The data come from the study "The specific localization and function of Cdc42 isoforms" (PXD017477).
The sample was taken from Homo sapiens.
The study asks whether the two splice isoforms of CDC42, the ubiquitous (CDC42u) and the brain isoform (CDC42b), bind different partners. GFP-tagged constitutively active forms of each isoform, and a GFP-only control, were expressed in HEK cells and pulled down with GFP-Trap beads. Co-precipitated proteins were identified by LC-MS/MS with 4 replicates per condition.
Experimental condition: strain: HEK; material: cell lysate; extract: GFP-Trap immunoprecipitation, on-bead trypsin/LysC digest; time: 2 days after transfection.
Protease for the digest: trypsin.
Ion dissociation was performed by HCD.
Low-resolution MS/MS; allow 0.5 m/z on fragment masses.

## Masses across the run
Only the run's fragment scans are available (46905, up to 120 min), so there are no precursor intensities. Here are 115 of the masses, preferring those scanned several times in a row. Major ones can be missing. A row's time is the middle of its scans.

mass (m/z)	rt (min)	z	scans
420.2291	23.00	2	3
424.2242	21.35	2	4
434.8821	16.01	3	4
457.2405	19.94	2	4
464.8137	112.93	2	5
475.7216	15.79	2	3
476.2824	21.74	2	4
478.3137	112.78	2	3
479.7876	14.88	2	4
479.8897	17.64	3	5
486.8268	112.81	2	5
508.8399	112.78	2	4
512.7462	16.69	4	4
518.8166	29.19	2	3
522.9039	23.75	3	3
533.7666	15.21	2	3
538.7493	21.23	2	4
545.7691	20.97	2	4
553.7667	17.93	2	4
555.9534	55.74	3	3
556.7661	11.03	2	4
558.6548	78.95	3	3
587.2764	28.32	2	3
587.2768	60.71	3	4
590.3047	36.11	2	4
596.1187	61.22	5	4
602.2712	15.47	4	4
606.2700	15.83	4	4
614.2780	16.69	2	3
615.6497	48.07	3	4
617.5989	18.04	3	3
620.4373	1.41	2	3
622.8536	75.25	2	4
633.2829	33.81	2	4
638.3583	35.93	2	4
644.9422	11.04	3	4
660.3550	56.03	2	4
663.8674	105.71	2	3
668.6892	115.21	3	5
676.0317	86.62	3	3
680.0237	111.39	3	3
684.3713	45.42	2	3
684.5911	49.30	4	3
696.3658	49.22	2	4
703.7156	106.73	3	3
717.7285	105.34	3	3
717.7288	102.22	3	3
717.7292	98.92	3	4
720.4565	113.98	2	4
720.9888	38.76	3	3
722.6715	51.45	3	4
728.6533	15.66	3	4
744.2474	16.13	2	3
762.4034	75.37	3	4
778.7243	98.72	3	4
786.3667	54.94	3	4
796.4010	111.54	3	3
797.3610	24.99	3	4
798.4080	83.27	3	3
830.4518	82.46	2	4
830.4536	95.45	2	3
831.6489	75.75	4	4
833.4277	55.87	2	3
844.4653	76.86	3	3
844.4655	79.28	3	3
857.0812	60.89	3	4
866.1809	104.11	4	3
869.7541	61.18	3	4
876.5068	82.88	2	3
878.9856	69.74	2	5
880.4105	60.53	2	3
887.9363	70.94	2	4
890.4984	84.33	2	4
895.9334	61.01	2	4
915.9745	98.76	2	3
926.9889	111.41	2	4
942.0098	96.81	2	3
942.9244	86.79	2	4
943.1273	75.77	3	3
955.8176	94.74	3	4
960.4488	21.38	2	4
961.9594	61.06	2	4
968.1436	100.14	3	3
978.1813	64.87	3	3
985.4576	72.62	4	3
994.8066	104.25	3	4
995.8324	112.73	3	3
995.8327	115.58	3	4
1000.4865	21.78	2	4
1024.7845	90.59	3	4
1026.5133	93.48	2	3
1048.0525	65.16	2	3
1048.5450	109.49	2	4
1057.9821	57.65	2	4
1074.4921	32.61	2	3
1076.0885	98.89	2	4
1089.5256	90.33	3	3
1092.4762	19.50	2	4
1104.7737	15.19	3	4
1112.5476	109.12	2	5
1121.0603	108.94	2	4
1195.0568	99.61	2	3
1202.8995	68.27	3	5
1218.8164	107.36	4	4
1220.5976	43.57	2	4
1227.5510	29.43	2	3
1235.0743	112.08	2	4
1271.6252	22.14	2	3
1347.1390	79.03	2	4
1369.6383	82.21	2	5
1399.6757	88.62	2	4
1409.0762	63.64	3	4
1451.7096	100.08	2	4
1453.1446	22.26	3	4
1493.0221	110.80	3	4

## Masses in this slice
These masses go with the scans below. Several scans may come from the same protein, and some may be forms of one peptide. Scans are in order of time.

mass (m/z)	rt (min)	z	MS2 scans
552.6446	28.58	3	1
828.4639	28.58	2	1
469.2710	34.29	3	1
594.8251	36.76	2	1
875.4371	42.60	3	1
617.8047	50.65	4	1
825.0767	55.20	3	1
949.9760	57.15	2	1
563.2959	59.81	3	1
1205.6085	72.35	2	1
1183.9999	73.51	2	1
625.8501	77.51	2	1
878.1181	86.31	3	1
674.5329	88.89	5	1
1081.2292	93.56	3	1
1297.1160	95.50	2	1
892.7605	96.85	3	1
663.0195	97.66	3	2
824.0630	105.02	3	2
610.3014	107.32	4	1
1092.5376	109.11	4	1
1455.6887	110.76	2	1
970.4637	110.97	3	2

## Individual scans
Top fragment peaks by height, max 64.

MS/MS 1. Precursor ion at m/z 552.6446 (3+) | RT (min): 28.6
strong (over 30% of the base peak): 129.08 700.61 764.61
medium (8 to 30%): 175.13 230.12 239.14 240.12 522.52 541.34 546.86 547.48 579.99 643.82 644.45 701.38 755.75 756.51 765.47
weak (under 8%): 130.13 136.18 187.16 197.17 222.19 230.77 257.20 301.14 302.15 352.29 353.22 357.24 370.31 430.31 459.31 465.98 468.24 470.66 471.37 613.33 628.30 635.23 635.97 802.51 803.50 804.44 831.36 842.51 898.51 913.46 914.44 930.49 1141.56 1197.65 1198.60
Possible peptides:
1. KQLQDIATLADQRR 99%
Source protein: Importin-7 (IPO7, O95373)
Explained peaks: 129.08 [b2^2], 175.13 [y1], 230.12 [y3^2], 239.14 [b2-18], 240.12 [b2-17], 257.20 [b2], 353.22 [b3-17], 370.31 [b3], 430.31 [y7^2], 459.31 [y3], 465.98 [y8^2], 522.52 [y9^2], 546.86 [precursor-18^3], 579.99 [y10^2], 613.33 [b5], 628.30 [y5-17], 643.82 [y11^2], 700.61 [y12^2], 755.75 [y13-18^2 or y13-17^2], 764.61 [y13^2], 842.51 [y7-17], 898.51 [b8], 913.46 [y8-17], 914.44 [y8-17 13C], 930.49 [y8], 1197.65 [b11], 1198.60 [b11 13C]

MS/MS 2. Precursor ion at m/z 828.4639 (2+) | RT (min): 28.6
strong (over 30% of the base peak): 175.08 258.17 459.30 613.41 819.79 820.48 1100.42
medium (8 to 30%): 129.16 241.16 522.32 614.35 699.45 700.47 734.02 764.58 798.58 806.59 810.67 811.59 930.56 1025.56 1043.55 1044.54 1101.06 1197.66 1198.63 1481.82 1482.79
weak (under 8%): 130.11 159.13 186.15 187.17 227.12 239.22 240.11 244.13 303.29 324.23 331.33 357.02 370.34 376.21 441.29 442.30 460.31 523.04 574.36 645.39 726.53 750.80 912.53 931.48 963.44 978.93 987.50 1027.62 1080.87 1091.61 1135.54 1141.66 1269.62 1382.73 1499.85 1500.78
Same neutral mass as scan 1, at another charge and at about the same time. Recurring here: scan 1's b3, b5, b11, y1, y3, y8, y9^2 and y13^2.
Possible peptides:
1. KQLQDIATLADQRR 99%
Source protein: Importin-7 (IPO7, O95373)
Explained peaks: 175.08 [y1], 239.22 [b2-18], 240.11 [b2-17], 331.33 [y2], 370.34 [b3], 441.29 [y3-18], 442.30 [y3-17], 459.30 [y3], 460.31 [y3 13C], 522.32 [y9^2], 574.36 [y4], 613.41 [b5], 614.35 [b5 13C], 645.39 [y5], 726.53 [b6], 764.58 [y13^2], 819.79 [precursor-18^2], 912.53 [y8-18], 930.56 [y8], 931.48 [y8 13C], 1025.56 [y9-18], 1043.55 [y9], 1044.54 [y9 13C], 1141.66 [y10-17], 1197.66 [b11], 1198.63 [b11 13C], 1269.62 [y11-17], 1382.73 [y12-17], 1481.82 [b13], 1482.79 [b13 13C]

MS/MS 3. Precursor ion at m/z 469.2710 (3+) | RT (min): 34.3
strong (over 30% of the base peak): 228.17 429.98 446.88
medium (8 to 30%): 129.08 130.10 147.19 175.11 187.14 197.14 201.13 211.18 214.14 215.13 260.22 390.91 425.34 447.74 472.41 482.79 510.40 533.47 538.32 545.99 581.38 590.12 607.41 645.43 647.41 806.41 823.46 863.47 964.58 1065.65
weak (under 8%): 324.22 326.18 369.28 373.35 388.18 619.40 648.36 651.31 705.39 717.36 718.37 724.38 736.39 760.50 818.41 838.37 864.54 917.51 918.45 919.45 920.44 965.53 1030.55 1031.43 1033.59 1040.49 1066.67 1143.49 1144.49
Possible peptides:
1. VQLTTCIHHIIK 90%
Source protein: Importin-7 (IPO7, O95373)
Explained peaks: 129.08 [y1-18], 147.19 [y1], 187.14 [y3^2], 211.18 [b2-17], 228.17 [b2], 260.22 [y2], 373.35 [y3], 425.34 [b4-17], 482.79 [y8^2], 510.40 [y4], 533.47 [y9^2], 590.12 [y10^2], 647.41 [y5], 760.50 [y6], 863.47 [y7], 864.54 [y7 13C], 964.58 [y8], 965.53 [y8 13C], 1033.59 [b9], 1065.65 [y9], 1066.67 [y9 13C]

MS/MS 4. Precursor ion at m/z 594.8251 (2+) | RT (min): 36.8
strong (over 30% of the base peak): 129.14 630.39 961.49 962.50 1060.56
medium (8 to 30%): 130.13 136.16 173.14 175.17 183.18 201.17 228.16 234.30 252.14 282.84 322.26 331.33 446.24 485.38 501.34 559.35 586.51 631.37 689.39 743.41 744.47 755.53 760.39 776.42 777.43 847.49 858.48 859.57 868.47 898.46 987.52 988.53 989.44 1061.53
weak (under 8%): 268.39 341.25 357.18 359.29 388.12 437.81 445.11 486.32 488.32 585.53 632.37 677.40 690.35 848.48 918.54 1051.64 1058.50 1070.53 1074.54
Possible peptides:
1. KVCDIAAELAR 90%
Source protein: Importin-5 (IPO5, O00410)
Explained peaks: 175.17 [y1], 228.16 [b2], 331.33 [b3], 341.25 [y3-18], 359.29 [y3], 446.24 [b4], 488.32 [y4], 559.35 [y5 or b5], 630.39 [y6], 631.37 [y6 13C], 743.41 [y7], 744.47 [y7 13C], 858.48 [y8], 961.49 [y9], 962.50 [y9 13C], 1060.56 [y10], 1061.53 [y10 13C]

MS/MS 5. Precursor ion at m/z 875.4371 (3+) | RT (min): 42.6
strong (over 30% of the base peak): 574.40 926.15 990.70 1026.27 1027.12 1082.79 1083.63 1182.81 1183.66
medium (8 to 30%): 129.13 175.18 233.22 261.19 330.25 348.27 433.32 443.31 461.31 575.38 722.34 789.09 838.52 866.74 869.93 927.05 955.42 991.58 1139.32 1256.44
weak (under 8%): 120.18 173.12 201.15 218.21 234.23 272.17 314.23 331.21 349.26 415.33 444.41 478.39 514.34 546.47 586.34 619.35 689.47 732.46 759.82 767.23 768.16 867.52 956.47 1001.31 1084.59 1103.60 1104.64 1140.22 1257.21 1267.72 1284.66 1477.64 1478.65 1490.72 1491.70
Possible peptides:
1. IFSIIAEGEMHEAIKHEDPCAKR 90%
Source protein: Importin-5 (IPO5, O00410)
Explained peaks: 120.18 [Imm-F], 175.18 [y1], 233.22 [a2], 261.19 [b2], 330.25 [b3-18], 348.27 [b3], 433.32 [a4], 443.31 [b4-18], 444.41 [b4-18 13C], 461.31 [b4], 478.39 [y8^2], 574.40 [y5 or b5], 689.47 [y6], 722.34 [y19^3], 789.09 [y21^3], 926.15 [y16^2], 955.42 [y8], 956.47 [y8 13C], 990.70 [y17^2], 1026.27 [y18^2 or b18^2], 1082.79 [y19^2], 1083.63 [y9], 1084.59 [y9 13C], 1139.32 [y20^2], 1182.81 [y21^2], 1256.44 [y22^2], 1267.72 [y11]

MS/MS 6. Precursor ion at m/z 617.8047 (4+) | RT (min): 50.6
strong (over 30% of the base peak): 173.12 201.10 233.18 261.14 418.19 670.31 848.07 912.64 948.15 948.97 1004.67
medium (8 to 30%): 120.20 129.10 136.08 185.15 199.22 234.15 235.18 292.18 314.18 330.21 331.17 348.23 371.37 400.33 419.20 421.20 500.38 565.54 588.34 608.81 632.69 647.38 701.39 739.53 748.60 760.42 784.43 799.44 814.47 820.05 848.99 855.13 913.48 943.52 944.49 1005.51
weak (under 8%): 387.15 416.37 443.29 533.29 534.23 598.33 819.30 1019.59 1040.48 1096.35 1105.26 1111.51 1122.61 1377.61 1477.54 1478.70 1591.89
Compared with scan 5, this peptide measures about 156.10 Da lighter. The peaks in common include that scan's b2 and b3. Shifted by that mass, divided by the ion's charge: that scan's y6 to 533.29 (y5 here), y8 to 799.44 (y7 here), y11 to 1111.51 (y10 here), y16^2 to 848.07 (y15^2 here), y17^2 to 912.64 (y16^2 here).
Possible peptides:
1. IFSIIAEGEMHEAIKHEDPCAK 90%
Source protein: Importin-5 (IPO5, O00410)
Explained peaks: 120.20 [Imm-F], 129.10 [y1-18], 201.10 [y2-17], 233.18 [a2], 261.14 [b2], 330.21 [b3-18], 348.23 [b3], 400.33 [y7^2 or y4-18], 416.37 [b8^2], 418.19 [y4], 419.20 [y4 13C], 443.29 [b4-18], 533.29 [y5], 608.81 [y16^3], 632.69 [y17^3], 670.31 [y18^3 or b12-18^2], 799.44 [y7], 819.30 [y14^2], 848.07 [y15^2], 912.64 [y16^2], 948.15 [y17^2], 1004.67 [y18^2], 1040.48 [y9], 1111.51 [y10], 1377.61 [y12]

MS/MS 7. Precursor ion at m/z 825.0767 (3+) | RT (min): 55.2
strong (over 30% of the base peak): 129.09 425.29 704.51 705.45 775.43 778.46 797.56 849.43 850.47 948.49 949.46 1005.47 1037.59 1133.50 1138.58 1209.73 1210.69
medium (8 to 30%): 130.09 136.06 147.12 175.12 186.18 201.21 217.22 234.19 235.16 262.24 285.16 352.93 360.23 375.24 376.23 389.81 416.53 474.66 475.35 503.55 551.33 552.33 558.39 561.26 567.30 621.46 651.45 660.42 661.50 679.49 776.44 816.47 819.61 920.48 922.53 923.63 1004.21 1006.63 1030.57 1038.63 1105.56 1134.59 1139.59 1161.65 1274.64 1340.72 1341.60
Possible peptides:
1. VRYAACNAVGQMATDFAPGFQKK 90%
Source protein: Importin-5 (IPO5, O00410)
Explained peaks: 129.09 [y1-18 or b2^2], 136.06 [Imm-Y], 147.12 [y1], 352.93 [y6^2], 389.81 [b7^2], 425.29 [b8^2], 474.66 [b9^2], 558.39 [b11-18^2], 561.26 [b5], 567.30 [b11^2], 704.51 [y6], 705.45 [y6 13C], 775.43 [y7], 778.46 [b7], 849.43 [b8], 850.47 [b8 13C], 920.48 [a9], 922.53 [y8], 923.63 [y8 13C], 948.49 [b9], 949.46 [b9 13C], 1005.47 [b10], 1006.63 [b10 13C], 1037.59 [y9], 1038.63 [y9 13C], 1133.50 [b11], 1134.59 [b11 13C], 1138.58 [y10], 1139.59 [y10 13C], 1209.73 [y11], 1210.69 [y11 13C], 1340.72 [y12]

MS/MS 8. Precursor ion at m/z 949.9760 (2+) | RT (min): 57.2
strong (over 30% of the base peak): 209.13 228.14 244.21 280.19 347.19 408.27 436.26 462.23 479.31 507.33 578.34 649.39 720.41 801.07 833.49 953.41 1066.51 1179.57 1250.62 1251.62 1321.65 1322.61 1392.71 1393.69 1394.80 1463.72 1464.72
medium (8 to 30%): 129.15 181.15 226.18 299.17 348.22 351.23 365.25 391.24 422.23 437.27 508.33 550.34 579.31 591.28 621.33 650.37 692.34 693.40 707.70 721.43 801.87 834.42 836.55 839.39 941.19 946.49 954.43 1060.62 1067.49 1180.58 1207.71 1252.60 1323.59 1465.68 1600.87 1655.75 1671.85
Possible peptides:
1. VQAHAAAALINFTEDCPK 90%
Source protein: Importin-5 (IPO5, O00410)
Explained peaks: 129.15 [y1-18], 226.18 [y2-18], 228.14 [b2], 244.21 [y2], 299.17 [b3], 347.19 [y3], 436.26 [b4], 437.27 [b4 13C], 462.23 [y4], 479.31 [a5], 507.33 [b5], 508.33 [b5 13C], 550.34 [a6], 578.34 [b6], 579.31 [b6 13C], 591.28 [y5], 621.33 [a7], 649.39 [b7], 650.37 [b7 13C], 692.34 [y6], 693.40 [y6 13C], 720.41 [b8], 721.43 [b8 13C], 801.07 [y15^2], 833.49 [b9], 834.42 [b9 13C], 836.55 [y16^2], 839.39 [y7], 941.19 [precursor-18^2], 946.49 [b10], 953.41 [y8], 954.43 [y8 13C], 1060.62 [b11], 1066.51 [y9], 1067.49 [y9 13C], 1179.57 [y10], 1180.58 [y10 13C], 1207.71 [b12], 1250.62 [y11], 1251.62 [y11 13C], 1321.65 [y12], 1322.61 [y12 13C], 1392.71 [y13], 1393.69 [y13 13C], 1463.72 [y14], 1464.72 [y14 13C], 1600.87 [y15], 1655.75 [b16], 1671.85 [y16]

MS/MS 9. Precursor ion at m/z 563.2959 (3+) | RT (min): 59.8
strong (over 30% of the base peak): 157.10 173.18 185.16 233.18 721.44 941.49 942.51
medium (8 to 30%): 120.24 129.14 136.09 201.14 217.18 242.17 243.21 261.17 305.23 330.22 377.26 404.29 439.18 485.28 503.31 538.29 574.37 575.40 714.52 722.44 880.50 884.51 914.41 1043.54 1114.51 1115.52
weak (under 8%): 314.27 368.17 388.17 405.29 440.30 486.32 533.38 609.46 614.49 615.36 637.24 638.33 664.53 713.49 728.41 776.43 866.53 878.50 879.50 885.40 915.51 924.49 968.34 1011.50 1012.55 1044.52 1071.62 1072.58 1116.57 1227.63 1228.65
Compared with scan 5, the neutral mass is about 936.42 Da lighter. The peaks in common include scan 5's b2. Moved by the same mass, divided by the ion's charge: that scan's y19^2 to 614.49 (y11^2 here), y21^2 to 714.52 (y13^2 here).
Possible peptides:
1. IFSIIAEGEMHEAIK 99%
Source protein: Importin-5 (IPO5, O00410)
Explained peaks: 120.24 [Imm-F], 129.14 [y1-18], 233.18 [a2], 242.17 [y2-18], 261.17 [b2], 314.27 [y3-17], 330.22 [b3-18], 574.37 [b5], 575.40 [b5 13C], 614.49 [y11^2], 714.52 [y13^2], 728.41 [y6], 914.41 [y8], 915.51 [y8 13C], 1043.54 [y9], 1044.52 [y9 13C], 1114.51 [y10], 1115.52 [y10 13C], 1227.63 [y11]

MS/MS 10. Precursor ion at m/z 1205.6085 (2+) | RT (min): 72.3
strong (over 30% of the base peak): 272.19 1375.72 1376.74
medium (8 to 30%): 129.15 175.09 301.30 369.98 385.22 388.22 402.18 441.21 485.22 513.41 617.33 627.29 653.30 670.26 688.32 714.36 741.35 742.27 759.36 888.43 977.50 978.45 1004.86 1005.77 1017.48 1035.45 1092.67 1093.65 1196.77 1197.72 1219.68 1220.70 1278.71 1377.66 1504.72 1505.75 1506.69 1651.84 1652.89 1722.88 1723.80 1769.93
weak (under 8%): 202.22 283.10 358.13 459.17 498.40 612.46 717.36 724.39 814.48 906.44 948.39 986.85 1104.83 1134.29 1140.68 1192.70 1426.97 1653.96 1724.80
Possible peptides:
1. NSVTGGTAAFEPSVDYCVVKIPR 90%
Source protein: Multifunctional protein CAD (CAD, P27708)
Explained peaks: 175.09 [y1], 202.22 [b2], 272.19 [y2], 283.10 [b3-18], 301.30 [b3], 385.22 [y3], 402.18 [b4], 441.21 [b5-18], 459.17 [b5], 498.40 [b6-18], 513.41 [y4], 612.46 [y5], 617.33 [b7], 670.26 [b8-18], 688.32 [b8], 741.35 [b9-18], 759.36 [b9], 814.48 [y7], 888.43 [b10-18], 906.44 [b10], 977.50 [y8], 978.45 [y8 13C], 1017.48 [b11-18], 1035.45 [b11], 1092.67 [y9], 1093.65 [y9 13C], 1196.77 [precursor-18^2], 1219.68 [b13], 1220.70 [b13 13C], 1278.71 [y11], 1375.72 [y12], 1376.74 [y12 13C], 1504.72 [y13], 1505.75 [y13 13C], 1651.84 [y14], 1652.89 [y14 13C], 1722.88 [y15], 1723.80 [y15 13C]

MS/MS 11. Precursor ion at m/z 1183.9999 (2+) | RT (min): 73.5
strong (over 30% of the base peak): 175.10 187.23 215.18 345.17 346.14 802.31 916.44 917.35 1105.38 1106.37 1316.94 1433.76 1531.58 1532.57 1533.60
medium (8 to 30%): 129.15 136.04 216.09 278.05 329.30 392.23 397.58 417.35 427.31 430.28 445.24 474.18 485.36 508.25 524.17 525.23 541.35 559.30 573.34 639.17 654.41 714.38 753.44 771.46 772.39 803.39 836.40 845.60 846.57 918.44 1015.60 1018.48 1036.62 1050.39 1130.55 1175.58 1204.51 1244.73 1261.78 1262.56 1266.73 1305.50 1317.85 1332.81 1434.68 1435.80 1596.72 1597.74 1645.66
Possible peptides:
1. TIMVNYNPETVSTDYDMCDR 90%
Source protein: Multifunctional protein CAD (CAD, P27708)
Explained peaks: 136.04 [Imm-Y], 175.10 [y1], 187.23 [a2], 215.18 [b2], 346.14 [b3], 417.35 [a4], 427.31 [b4-18], 445.24 [b4], 524.17 [y4], 541.35 [b5-18], 559.30 [b5], 639.17 [y5], 802.31 [y6], 803.39 [y6 13C], 836.40 [b7], 916.44 [b8-17], 917.35 [y7], 918.44 [y7 13C], 1018.48 [y8], 1105.38 [y9], 1106.37 [y9 13C], 1204.51 [y10], 1262.56 [b11], 1305.50 [y11], 1531.58 [y13], 1532.57 [y13 13C], 1645.66 [y14]

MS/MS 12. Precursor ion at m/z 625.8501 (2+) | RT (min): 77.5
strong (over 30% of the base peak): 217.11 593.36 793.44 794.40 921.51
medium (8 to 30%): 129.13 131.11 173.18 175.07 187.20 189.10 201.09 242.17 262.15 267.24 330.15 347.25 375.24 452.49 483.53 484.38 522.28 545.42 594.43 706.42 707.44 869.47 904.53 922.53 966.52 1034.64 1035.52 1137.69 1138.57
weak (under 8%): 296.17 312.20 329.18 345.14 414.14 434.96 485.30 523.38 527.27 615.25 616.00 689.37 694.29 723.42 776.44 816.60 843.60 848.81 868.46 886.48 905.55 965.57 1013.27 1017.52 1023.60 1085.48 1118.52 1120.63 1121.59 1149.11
Possible peptides:
1. LCLQSIAFISR 90%
Source protein: Transmembrane protein 33 (TMEM33, P57088)
Explained peaks: 175.07 [y1], 189.10 [a2], 217.11 [b2], 262.15 [y2], 312.20 [b3-18], 330.15 [b3], 375.24 [y3], 452.49 [y8-18^2], 522.28 [y4], 523.38 [y4 13C], 527.27 [b5-18], 545.42 [b5], 593.36 [y5], 594.43 [y5 13C], 689.37 [y6-17], 706.42 [y6], 707.44 [y6 13C], 776.44 [y7-17], 793.44 [y7], 794.40 [y7 13C], 904.53 [y8-17], 905.55 [y8-17 13C], 921.51 [y8], 922.53 [y8 13C], 1017.52 [y9-17], 1034.64 [y9], 1035.52 [y9 13C], 1120.63 [y10-17], 1121.59 [y10-17 13C], 1137.69 [y10], 1138.57 [y10 13C]

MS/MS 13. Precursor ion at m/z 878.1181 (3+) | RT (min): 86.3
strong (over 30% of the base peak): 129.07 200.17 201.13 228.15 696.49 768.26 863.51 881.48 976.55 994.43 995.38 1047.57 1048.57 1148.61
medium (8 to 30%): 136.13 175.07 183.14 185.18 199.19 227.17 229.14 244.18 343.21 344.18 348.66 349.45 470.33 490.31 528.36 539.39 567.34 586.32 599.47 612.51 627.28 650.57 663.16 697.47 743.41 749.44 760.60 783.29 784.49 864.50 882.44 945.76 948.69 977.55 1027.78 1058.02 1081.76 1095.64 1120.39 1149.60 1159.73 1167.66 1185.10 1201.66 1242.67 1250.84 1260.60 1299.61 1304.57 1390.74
Possible peptides:
1. NERPDGVLLTFGGQTALNCGVELTK 90%
Source protein: Multifunctional protein CAD (CAD, P27708)
Explained peaks: 129.07 [y1-18], 227.17 [b2-17], 244.18 [b2], 490.31 [y4], 650.57 [b12^2], 749.44 [y7], 760.60 [y15-18^2], 768.26 [b7], 784.49 [b15-18^2], 863.51 [y8], 864.50 [y8 13C], 881.48 [b8], 882.44 [b8 13C], 976.55 [y9], 994.43 [b19^2 or b9], 1047.57 [y10], 1048.57 [y10 13C], 1095.64 [b10], 1148.61 [y11], 1149.60 [y11 13C], 1242.67 [b11], 1250.84 [y24-18^2], 1299.61 [b12], 1390.74 [y14]

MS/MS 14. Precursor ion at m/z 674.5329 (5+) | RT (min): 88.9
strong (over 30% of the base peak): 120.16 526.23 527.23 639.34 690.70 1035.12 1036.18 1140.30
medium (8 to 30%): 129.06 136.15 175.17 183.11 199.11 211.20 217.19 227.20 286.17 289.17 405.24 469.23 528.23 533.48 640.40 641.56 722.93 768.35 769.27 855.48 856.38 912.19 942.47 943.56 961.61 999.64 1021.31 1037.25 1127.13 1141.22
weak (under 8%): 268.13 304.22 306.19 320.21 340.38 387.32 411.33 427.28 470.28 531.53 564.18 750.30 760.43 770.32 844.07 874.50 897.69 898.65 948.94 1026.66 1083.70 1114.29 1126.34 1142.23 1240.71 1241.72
Possible peptides:
1. KIYKDQMEYMLQNHVFPLFSSELGYMR at M+1 98%
Source protein: Importin-7 (IPO7, O95373)
Explained peaks: 120.16 [Imm-F], 136.15 [Imm-Y], 175.17 [y1], 289.17 [y2-17], 306.19 [y2], 320.21 [y5^2], 387.32 [b3-18], 405.24 [b3], 469.23 [y3], 470.28 [y3 13C], 526.23 [y4], 527.23 [y4 13C], 533.48 [b4], 639.34 [y5], 640.40 [y5 13C], 690.70 [b16^3], 750.30 [y6-18], 768.35 [y6], 769.27 [y6 13C], 855.48 [y7], 912.19 [b14^2], 942.47 [y8], 943.56 [y8 13C], 961.61 [b15^2], 1035.12 [b16^2], 1083.70 [b17^2], 1140.30 [b18^2]

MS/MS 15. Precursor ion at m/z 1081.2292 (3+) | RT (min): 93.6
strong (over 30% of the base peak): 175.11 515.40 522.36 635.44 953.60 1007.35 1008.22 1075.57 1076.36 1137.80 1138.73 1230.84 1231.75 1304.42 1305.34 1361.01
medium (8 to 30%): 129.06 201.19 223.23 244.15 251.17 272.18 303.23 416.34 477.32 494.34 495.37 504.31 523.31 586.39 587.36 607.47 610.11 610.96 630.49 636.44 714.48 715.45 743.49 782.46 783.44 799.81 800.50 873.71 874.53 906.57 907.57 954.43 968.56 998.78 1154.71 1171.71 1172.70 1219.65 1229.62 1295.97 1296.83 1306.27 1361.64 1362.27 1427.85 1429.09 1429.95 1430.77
Possible peptides:
1. EAALHIFWNFPGIFGNQQQHYLDVIKR 99%
Source protein: Importin-5 (IPO5, O00410)
Explained peaks: 175.11 [y1], 201.19 [b2], 244.15 [a3], 272.18 [b3], 303.23 [y2], 416.34 [y3], 494.34 [a5], 504.31 [b5-18], 515.40 [y4], 522.36 [b5 or y8^2], 586.39 [y9^2], 630.49 [y5], 635.44 [b6], 636.44 [b6 13C], 714.48 [y11^2], 743.49 [y6], 782.46 [b7], 783.44 [b7 13C], 799.81 [y13^2], 873.71 [y14^2], 906.57 [y7], 907.57 [y7 13C], 953.60 [y23^3], 968.56 [b8], 1007.35 [y17^2], 1075.57 [precursor-18^3], 1137.80 [y19^2], 1154.71 [y9-17], 1171.71 [y9], 1172.70 [y9 13C], 1229.62 [b10], 1230.84 [y20^2], 1304.42 [y21^2], 1361.01 [y22^2], 1427.85 [y11]

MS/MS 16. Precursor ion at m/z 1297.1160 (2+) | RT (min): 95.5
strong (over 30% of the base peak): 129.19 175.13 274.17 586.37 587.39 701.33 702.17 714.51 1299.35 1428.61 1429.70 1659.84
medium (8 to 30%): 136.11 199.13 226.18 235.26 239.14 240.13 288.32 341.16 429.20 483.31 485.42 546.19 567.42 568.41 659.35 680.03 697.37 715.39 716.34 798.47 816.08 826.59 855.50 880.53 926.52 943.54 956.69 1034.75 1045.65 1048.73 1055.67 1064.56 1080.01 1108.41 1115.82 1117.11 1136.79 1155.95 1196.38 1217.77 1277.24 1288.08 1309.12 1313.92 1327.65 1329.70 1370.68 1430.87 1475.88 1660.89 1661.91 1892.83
Possible peptides:
1. YAEYFLRPMLQYVCDNSPEVR 90%
Source protein: Importin-5 (IPO5, O00410)
Explained peaks: 175.13 [y1], 235.26 [b2], 274.17 [y2], 483.31 [y4-17], 701.33 [y6], 702.17 [y6 13C], 798.47 [y7-18], 926.52 [b7-17], 943.54 [b7], 1115.82 [y18^2], 1288.08 [precursor-18^2], 1892.83 [b15]

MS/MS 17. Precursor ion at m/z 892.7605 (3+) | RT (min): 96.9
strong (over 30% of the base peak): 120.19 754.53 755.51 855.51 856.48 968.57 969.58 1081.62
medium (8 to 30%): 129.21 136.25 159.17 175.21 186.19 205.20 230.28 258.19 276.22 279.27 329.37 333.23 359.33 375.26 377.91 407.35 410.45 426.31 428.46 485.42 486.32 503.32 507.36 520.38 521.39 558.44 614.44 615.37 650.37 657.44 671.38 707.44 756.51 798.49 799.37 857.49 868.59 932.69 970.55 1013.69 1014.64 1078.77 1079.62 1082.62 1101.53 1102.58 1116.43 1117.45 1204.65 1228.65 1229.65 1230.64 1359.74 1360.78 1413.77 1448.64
Possible peptides:
1. FGSTQEYEACFGQFILTPHIMTR 90%
Source protein: Multifunctional protein CAD (CAD, P27708)
Explained peaks: 120.19 [Imm-F], 136.25 [Imm-Y], 175.21 [y1], 205.20 [b2], 258.19 [y2-18], 276.22 [y2], 329.37 [y5^2], 375.26 [b4-18], 377.91 [y6^2], 407.35 [y3], 428.46 [y7^2], 503.32 [b5-18 or y4-17], 520.38 [y4], 521.39 [b5], 650.37 [b6], 657.44 [y5], 707.44 [y12^2], 754.53 [y6], 755.51 [y6 13C], 798.49 [b14^2], 855.51 [y7], 856.48 [y7 13C], 932.69 [y16^2], 968.57 [y8], 969.58 [y8 13C], 1013.69 [b9], 1078.77 [y18^2], 1081.62 [y9], 1082.62 [y9 13C], 1116.43 [b10], 1117.45 [b10 13C], 1228.65 [y10], 1229.65 [y10 13C], 1413.77 [y12], 1448.64 [b13]

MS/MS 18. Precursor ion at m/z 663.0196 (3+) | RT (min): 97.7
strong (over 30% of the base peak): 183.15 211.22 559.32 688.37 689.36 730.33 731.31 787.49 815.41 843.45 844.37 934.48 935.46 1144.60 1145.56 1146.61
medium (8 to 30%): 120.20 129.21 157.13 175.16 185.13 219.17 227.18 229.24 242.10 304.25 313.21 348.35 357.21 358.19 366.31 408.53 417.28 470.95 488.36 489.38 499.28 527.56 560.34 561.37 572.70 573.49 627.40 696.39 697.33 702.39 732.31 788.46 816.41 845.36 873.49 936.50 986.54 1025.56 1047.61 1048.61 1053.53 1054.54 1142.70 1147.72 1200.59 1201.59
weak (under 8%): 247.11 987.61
Possible peptides:
1. GRGIDQCIPLFVEAALER 90%
Source protein: Importin-7 (IPO7, O95373)
Explained peaks: 120.20 [Imm-F], 157.13 [y1-18], 175.16 [y1], 304.25 [y2], 417.28 [y3], 470.95 [b9^2], 488.36 [y4], 489.38 [y4 13C], 499.28 [b5], 527.56 [b10^2], 559.32 [y5], 560.34 [y5 13C], 572.70 [y10^2], 627.40 [b6], 688.37 [y6], 689.36 [y6 13C], 702.39 [a7], 730.33 [b7], 731.31 [b7 13C], 787.49 [y7], 788.46 [y7 13C], 815.41 [a8], 843.45 [b8], 844.37 [b8 13C], 934.48 [y8], 935.46 [y8 13C], 1047.61 [y9], 1048.61 [y9 13C], 1053.53 [b10], 1054.54 [b10 13C], 1144.60 [y10], 1145.56 [y10 13C], 1200.59 [b11], 1201.59 [b11 13C]

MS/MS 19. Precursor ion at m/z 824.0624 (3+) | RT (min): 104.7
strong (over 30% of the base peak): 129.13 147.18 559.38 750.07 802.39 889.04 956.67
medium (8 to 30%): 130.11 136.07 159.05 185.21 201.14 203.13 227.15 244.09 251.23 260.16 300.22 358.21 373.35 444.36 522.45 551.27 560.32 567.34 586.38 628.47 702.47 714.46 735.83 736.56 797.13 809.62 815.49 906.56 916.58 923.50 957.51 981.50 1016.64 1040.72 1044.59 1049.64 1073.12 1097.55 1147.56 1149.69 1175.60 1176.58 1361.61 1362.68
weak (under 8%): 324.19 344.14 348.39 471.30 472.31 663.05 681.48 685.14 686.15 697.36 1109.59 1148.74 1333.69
Possible peptides:
1. VRGPEYLTQMWH[+15.9949]FM[+15.9949]CDALIK 55%
2. VRGPEYLTQM[+15.9949]WHFM[+15.9949]CDALIK 30%
Source protein: Importin-5 (IPO5, O00410)
Explained peaks (top candidate): 136.07 [Imm-Y], 147.18 [y1], 159.05 [Imm-W], 260.16 [y2], 373.35 [y3], 444.36 [y4], 559.38 [y5], 560.32 [y5 13C], 681.48 [b11^2], 702.47 [b6], 809.62 [y7], 815.49 [b7], 916.58 [b8], 956.67 [b15^2 or y8], 1016.64 [a9], 1040.72 [b17-18^2], 1044.59 [b9], 1049.64 [b17^2], 1109.59 [y9], 1175.60 [b10], 1176.58 [b10 13C], 1361.61 [b11], 1362.68 [b11 13C]

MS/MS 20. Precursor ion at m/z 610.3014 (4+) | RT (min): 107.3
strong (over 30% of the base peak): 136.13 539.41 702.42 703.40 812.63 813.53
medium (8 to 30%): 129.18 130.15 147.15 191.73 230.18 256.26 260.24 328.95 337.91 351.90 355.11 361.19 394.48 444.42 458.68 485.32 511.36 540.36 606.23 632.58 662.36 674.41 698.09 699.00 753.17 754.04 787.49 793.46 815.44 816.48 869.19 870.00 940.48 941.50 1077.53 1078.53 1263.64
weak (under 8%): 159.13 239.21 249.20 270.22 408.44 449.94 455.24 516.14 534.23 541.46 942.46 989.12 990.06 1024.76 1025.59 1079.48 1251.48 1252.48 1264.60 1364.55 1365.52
Possible peptides:
1. VRGPEYLTQMWHFMCDALIK 90%
Source protein: Importin-5 (IPO5, O00410)
Explained peaks: 130.15 [y1-17], 136.13 [Imm-Y], 147.15 [y1], 159.13 [Imm-W], 239.21 [b2-17], 256.26 [b2], 260.24 [y2], 270.22 [b5^2], 351.90 [b6^2], 408.44 [b7^2], 444.42 [y4], 458.68 [b8^2], 511.36 [a5], 539.41 [b5 or y9^2], 606.23 [precursor-18^4], 632.58 [y10^2], 662.36 [y6], 674.41 [a6], 698.09 [y11^2], 702.42 [b6], 703.40 [b6 13C], 787.49 [a7], 793.46 [y7], 812.63 [y13^2], 815.44 [b7], 816.48 [b7 13C], 869.19 [y14^2], 940.48 [y8], 941.50 [y8 13C], 989.12 [b16-18^2], 1077.53 [y9], 1078.53 [y9 13C], 1263.64 [y10], 1264.60 [y10 13C]

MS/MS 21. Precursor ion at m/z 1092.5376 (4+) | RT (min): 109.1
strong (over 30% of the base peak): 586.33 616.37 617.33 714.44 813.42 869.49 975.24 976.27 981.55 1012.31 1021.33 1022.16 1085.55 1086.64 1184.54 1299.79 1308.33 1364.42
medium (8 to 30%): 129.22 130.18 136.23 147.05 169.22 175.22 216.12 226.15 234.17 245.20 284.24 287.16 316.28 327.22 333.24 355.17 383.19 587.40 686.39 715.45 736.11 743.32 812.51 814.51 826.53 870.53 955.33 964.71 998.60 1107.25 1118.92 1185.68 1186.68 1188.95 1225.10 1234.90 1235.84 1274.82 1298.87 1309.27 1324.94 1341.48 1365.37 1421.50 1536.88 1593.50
Possible peptides:
1. KPYNPILGEIFQCHWTLPNDTEENTELVSEGPVPWVSK 90%
Source protein: Oxysterol-binding protein-related protein 9 (OSBPL9, Q96SU4)
Explained peaks: 147.05 [y1], 216.12 [y2-18], 226.15 [b2], 234.17 [y2], 316.28 [y3-17], 333.24 [y3], 616.37 [y5], 617.33 [y5 13C], 715.45 [y6], 812.51 [y7], 826.53 [b7], 869.49 [y8], 870.53 [y8 13C], 964.71 [b16^2], 981.55 [y9-17 or b25^3], 998.60 [y9], 1021.33 [b17^2], 1085.55 [y10], 1086.64 [y10 13C], 1184.54 [y11], 1185.68 [y11 13C], 1234.90 [b21^2], 1364.42 [y24^2]

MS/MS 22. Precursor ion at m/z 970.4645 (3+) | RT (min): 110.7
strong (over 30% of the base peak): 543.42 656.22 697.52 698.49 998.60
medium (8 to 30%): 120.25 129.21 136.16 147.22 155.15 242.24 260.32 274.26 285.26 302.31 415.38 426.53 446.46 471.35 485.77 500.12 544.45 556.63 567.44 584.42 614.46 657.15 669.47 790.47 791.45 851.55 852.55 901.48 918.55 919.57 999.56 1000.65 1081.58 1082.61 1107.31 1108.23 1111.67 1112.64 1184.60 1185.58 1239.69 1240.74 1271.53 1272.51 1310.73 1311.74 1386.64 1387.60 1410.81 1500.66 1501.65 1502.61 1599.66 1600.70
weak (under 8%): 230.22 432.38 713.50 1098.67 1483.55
Possible peptides:
1. HFADLLPGFLQAVNDSCYQNDDSVLK 90%
Source protein: Importin-5 (IPO5, O00410)
Explained peaks: 120.25 [Imm-F], 129.21 [y1-18], 136.16 [Imm-Y], 147.22 [y1], 242.24 [y2-18], 260.32 [y2], 285.26 [b2], 426.53 [b8^2], 446.46 [y4], 471.35 [b4], 500.12 [b9^2], 543.42 [y5-18], 544.45 [y5-18 13C], 556.63 [b10^2], 584.42 [b5], 656.22 [b12^2], 669.47 [a6], 697.52 [b6], 698.49 [b6 13C], 790.47 [y7], 791.45 [y7 13C], 851.55 [b8], 852.55 [b8 13C], 901.48 [y8-17], 918.55 [y8], 919.57 [y8 13C], 998.60 [b9], 999.56 [b9 13C], 1081.58 [y9], 1082.61 [y9 13C], 1107.31 [y20^2], 1111.67 [b10], 1112.64 [b10 13C], 1184.60 [y10], 1185.58 [y10 13C], 1239.69 [b11], 1240.74 [b11 13C], 1271.53 [y11], 1272.51 [y11 13C], 1310.73 [b12], 1311.74 [b12 13C], 1386.64 [y12], 1387.60 [y12 13C], 1483.55 [y13-17], 1500.66 [y13], 1501.65 [y13 13C], 1599.66 [y14], 1600.70 [y14 13C]

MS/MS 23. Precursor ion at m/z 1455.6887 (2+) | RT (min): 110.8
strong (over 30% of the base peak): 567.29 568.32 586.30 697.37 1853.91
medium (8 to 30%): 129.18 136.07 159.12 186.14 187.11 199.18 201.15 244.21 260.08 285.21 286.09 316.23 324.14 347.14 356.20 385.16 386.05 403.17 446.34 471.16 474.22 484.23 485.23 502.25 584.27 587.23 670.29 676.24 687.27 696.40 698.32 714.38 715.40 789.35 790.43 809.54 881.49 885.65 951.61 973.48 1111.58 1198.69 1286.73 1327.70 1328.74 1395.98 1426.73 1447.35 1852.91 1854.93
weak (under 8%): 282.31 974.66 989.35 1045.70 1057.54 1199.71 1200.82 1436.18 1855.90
Possible peptides:
1. HFADLLPGFLQAVN[+0.9840]DSCYQNDDSVLK 40%
2. HFADLLPGFLQAVNDSCYQNDDSVLK at M+1 20%
3. HFADLLPGFLQAVNDSCYQ[+0.9840]NDDSVLK 10%
4. HFADLLPGFLQ[+0.9840]AVNDSCYQNDDSVLK 10%
Source protein: Importin-5 (IPO5, O00410)
Explained peaks (top candidate): 129.18 [y1-18], 136.07 [Imm-Y], 260.08 [y2], 285.21 [b2], 356.20 [b3], 446.34 [y4], 471.16 [b4], 584.27 [b5], 676.24 [y6], 697.37 [b6], 698.32 [b6 13C], 790.43 [y7], 1111.58 [b10]

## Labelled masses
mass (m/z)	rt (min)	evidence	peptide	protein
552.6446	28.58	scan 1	KQLQDIATLADQRR	IPO7
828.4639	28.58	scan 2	KQLQDIATLADQRR	IPO7
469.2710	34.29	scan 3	VQLTTCIHHIIK	IPO7
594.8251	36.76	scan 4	KVCDIAAELAR	IPO5
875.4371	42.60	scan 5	IFSIIAEGEMHEAIKHEDPCAKR	IPO5
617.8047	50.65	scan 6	IFSIIAEGEMHEAIKHEDPCAK	IPO5
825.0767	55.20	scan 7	VRYAACNAVGQMATDFAPGFQKK	IPO5
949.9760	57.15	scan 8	VQAHAAAALINFTEDCPK	IPO5
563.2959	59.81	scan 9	IFSIIAEGEMHEAIK	IPO5
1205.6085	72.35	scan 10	NSVTGGTAAFEPSVDYCVVKIPR	CAD
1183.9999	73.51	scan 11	TIMVNYNPETVSTDYDMCDR	CAD
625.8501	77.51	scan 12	LCLQSIAFISR	TMEM33
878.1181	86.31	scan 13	NERPDGVLLTFGGQTALNCGVELTK	CAD
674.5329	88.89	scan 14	KIYKDQMEYMLQNHVFPLFSSELGYMR at M+1	IPO7
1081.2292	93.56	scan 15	EAALHIFWNFPGIFGNQQQHYLDVIKR	IPO5
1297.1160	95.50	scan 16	YAEYFLRPMLQYVCDNSPEVR	IPO5
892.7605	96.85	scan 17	FGSTQEYEACFGQFILTPHIMTR	CAD
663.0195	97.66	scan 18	GRGIDQCIPLFVEAALER	IPO7
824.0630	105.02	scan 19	VRGPEYLTQMWH[+15.9949]FM[+15.9949]CDALIK (site uncertain)	IPO5
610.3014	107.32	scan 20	VRGPEYLTQMWHFMCDALIK	IPO5
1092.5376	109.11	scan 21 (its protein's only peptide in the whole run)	KPYNPILGEIFQCHWTLPNDTEENTELVSEGPVPWVSK	OSBPL9 (rests on one peptide)
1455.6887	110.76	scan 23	HFADLLPGFLQAVN[+0.9840]DSCYQNDDSVLK (uncertain)	IPO5
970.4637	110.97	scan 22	HFADLLPGFLQAVNDSCYQNDDSVLK	IPO5

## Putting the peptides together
- Scans 1, 2, 3, 14 and 18: 4 peptides of Importin-7 (IPO7, O95373). These scans cover residues 108-119, 447-473, 751-768 and 990-1003 of its 1038 residues.
- Scans 4, 5, 6, 7, 8, 9, 15, 16, 19, 20, 22 and 23: 10 peptides of Importin-5 (IPO5, O00410). These scans cover residues 108-118, 149-175, 213-238, 415-437, 458-475, 736-755, 902-922 and 1038-1060 of its 1097 residues.
- Scans 10, 11, 13 and 17: 4 peptides of Multifunctional protein CAD (CAD, P27708). These scans cover residues 466-490, 720-742, 969-988 and 2152-2174 of its 2225 residues.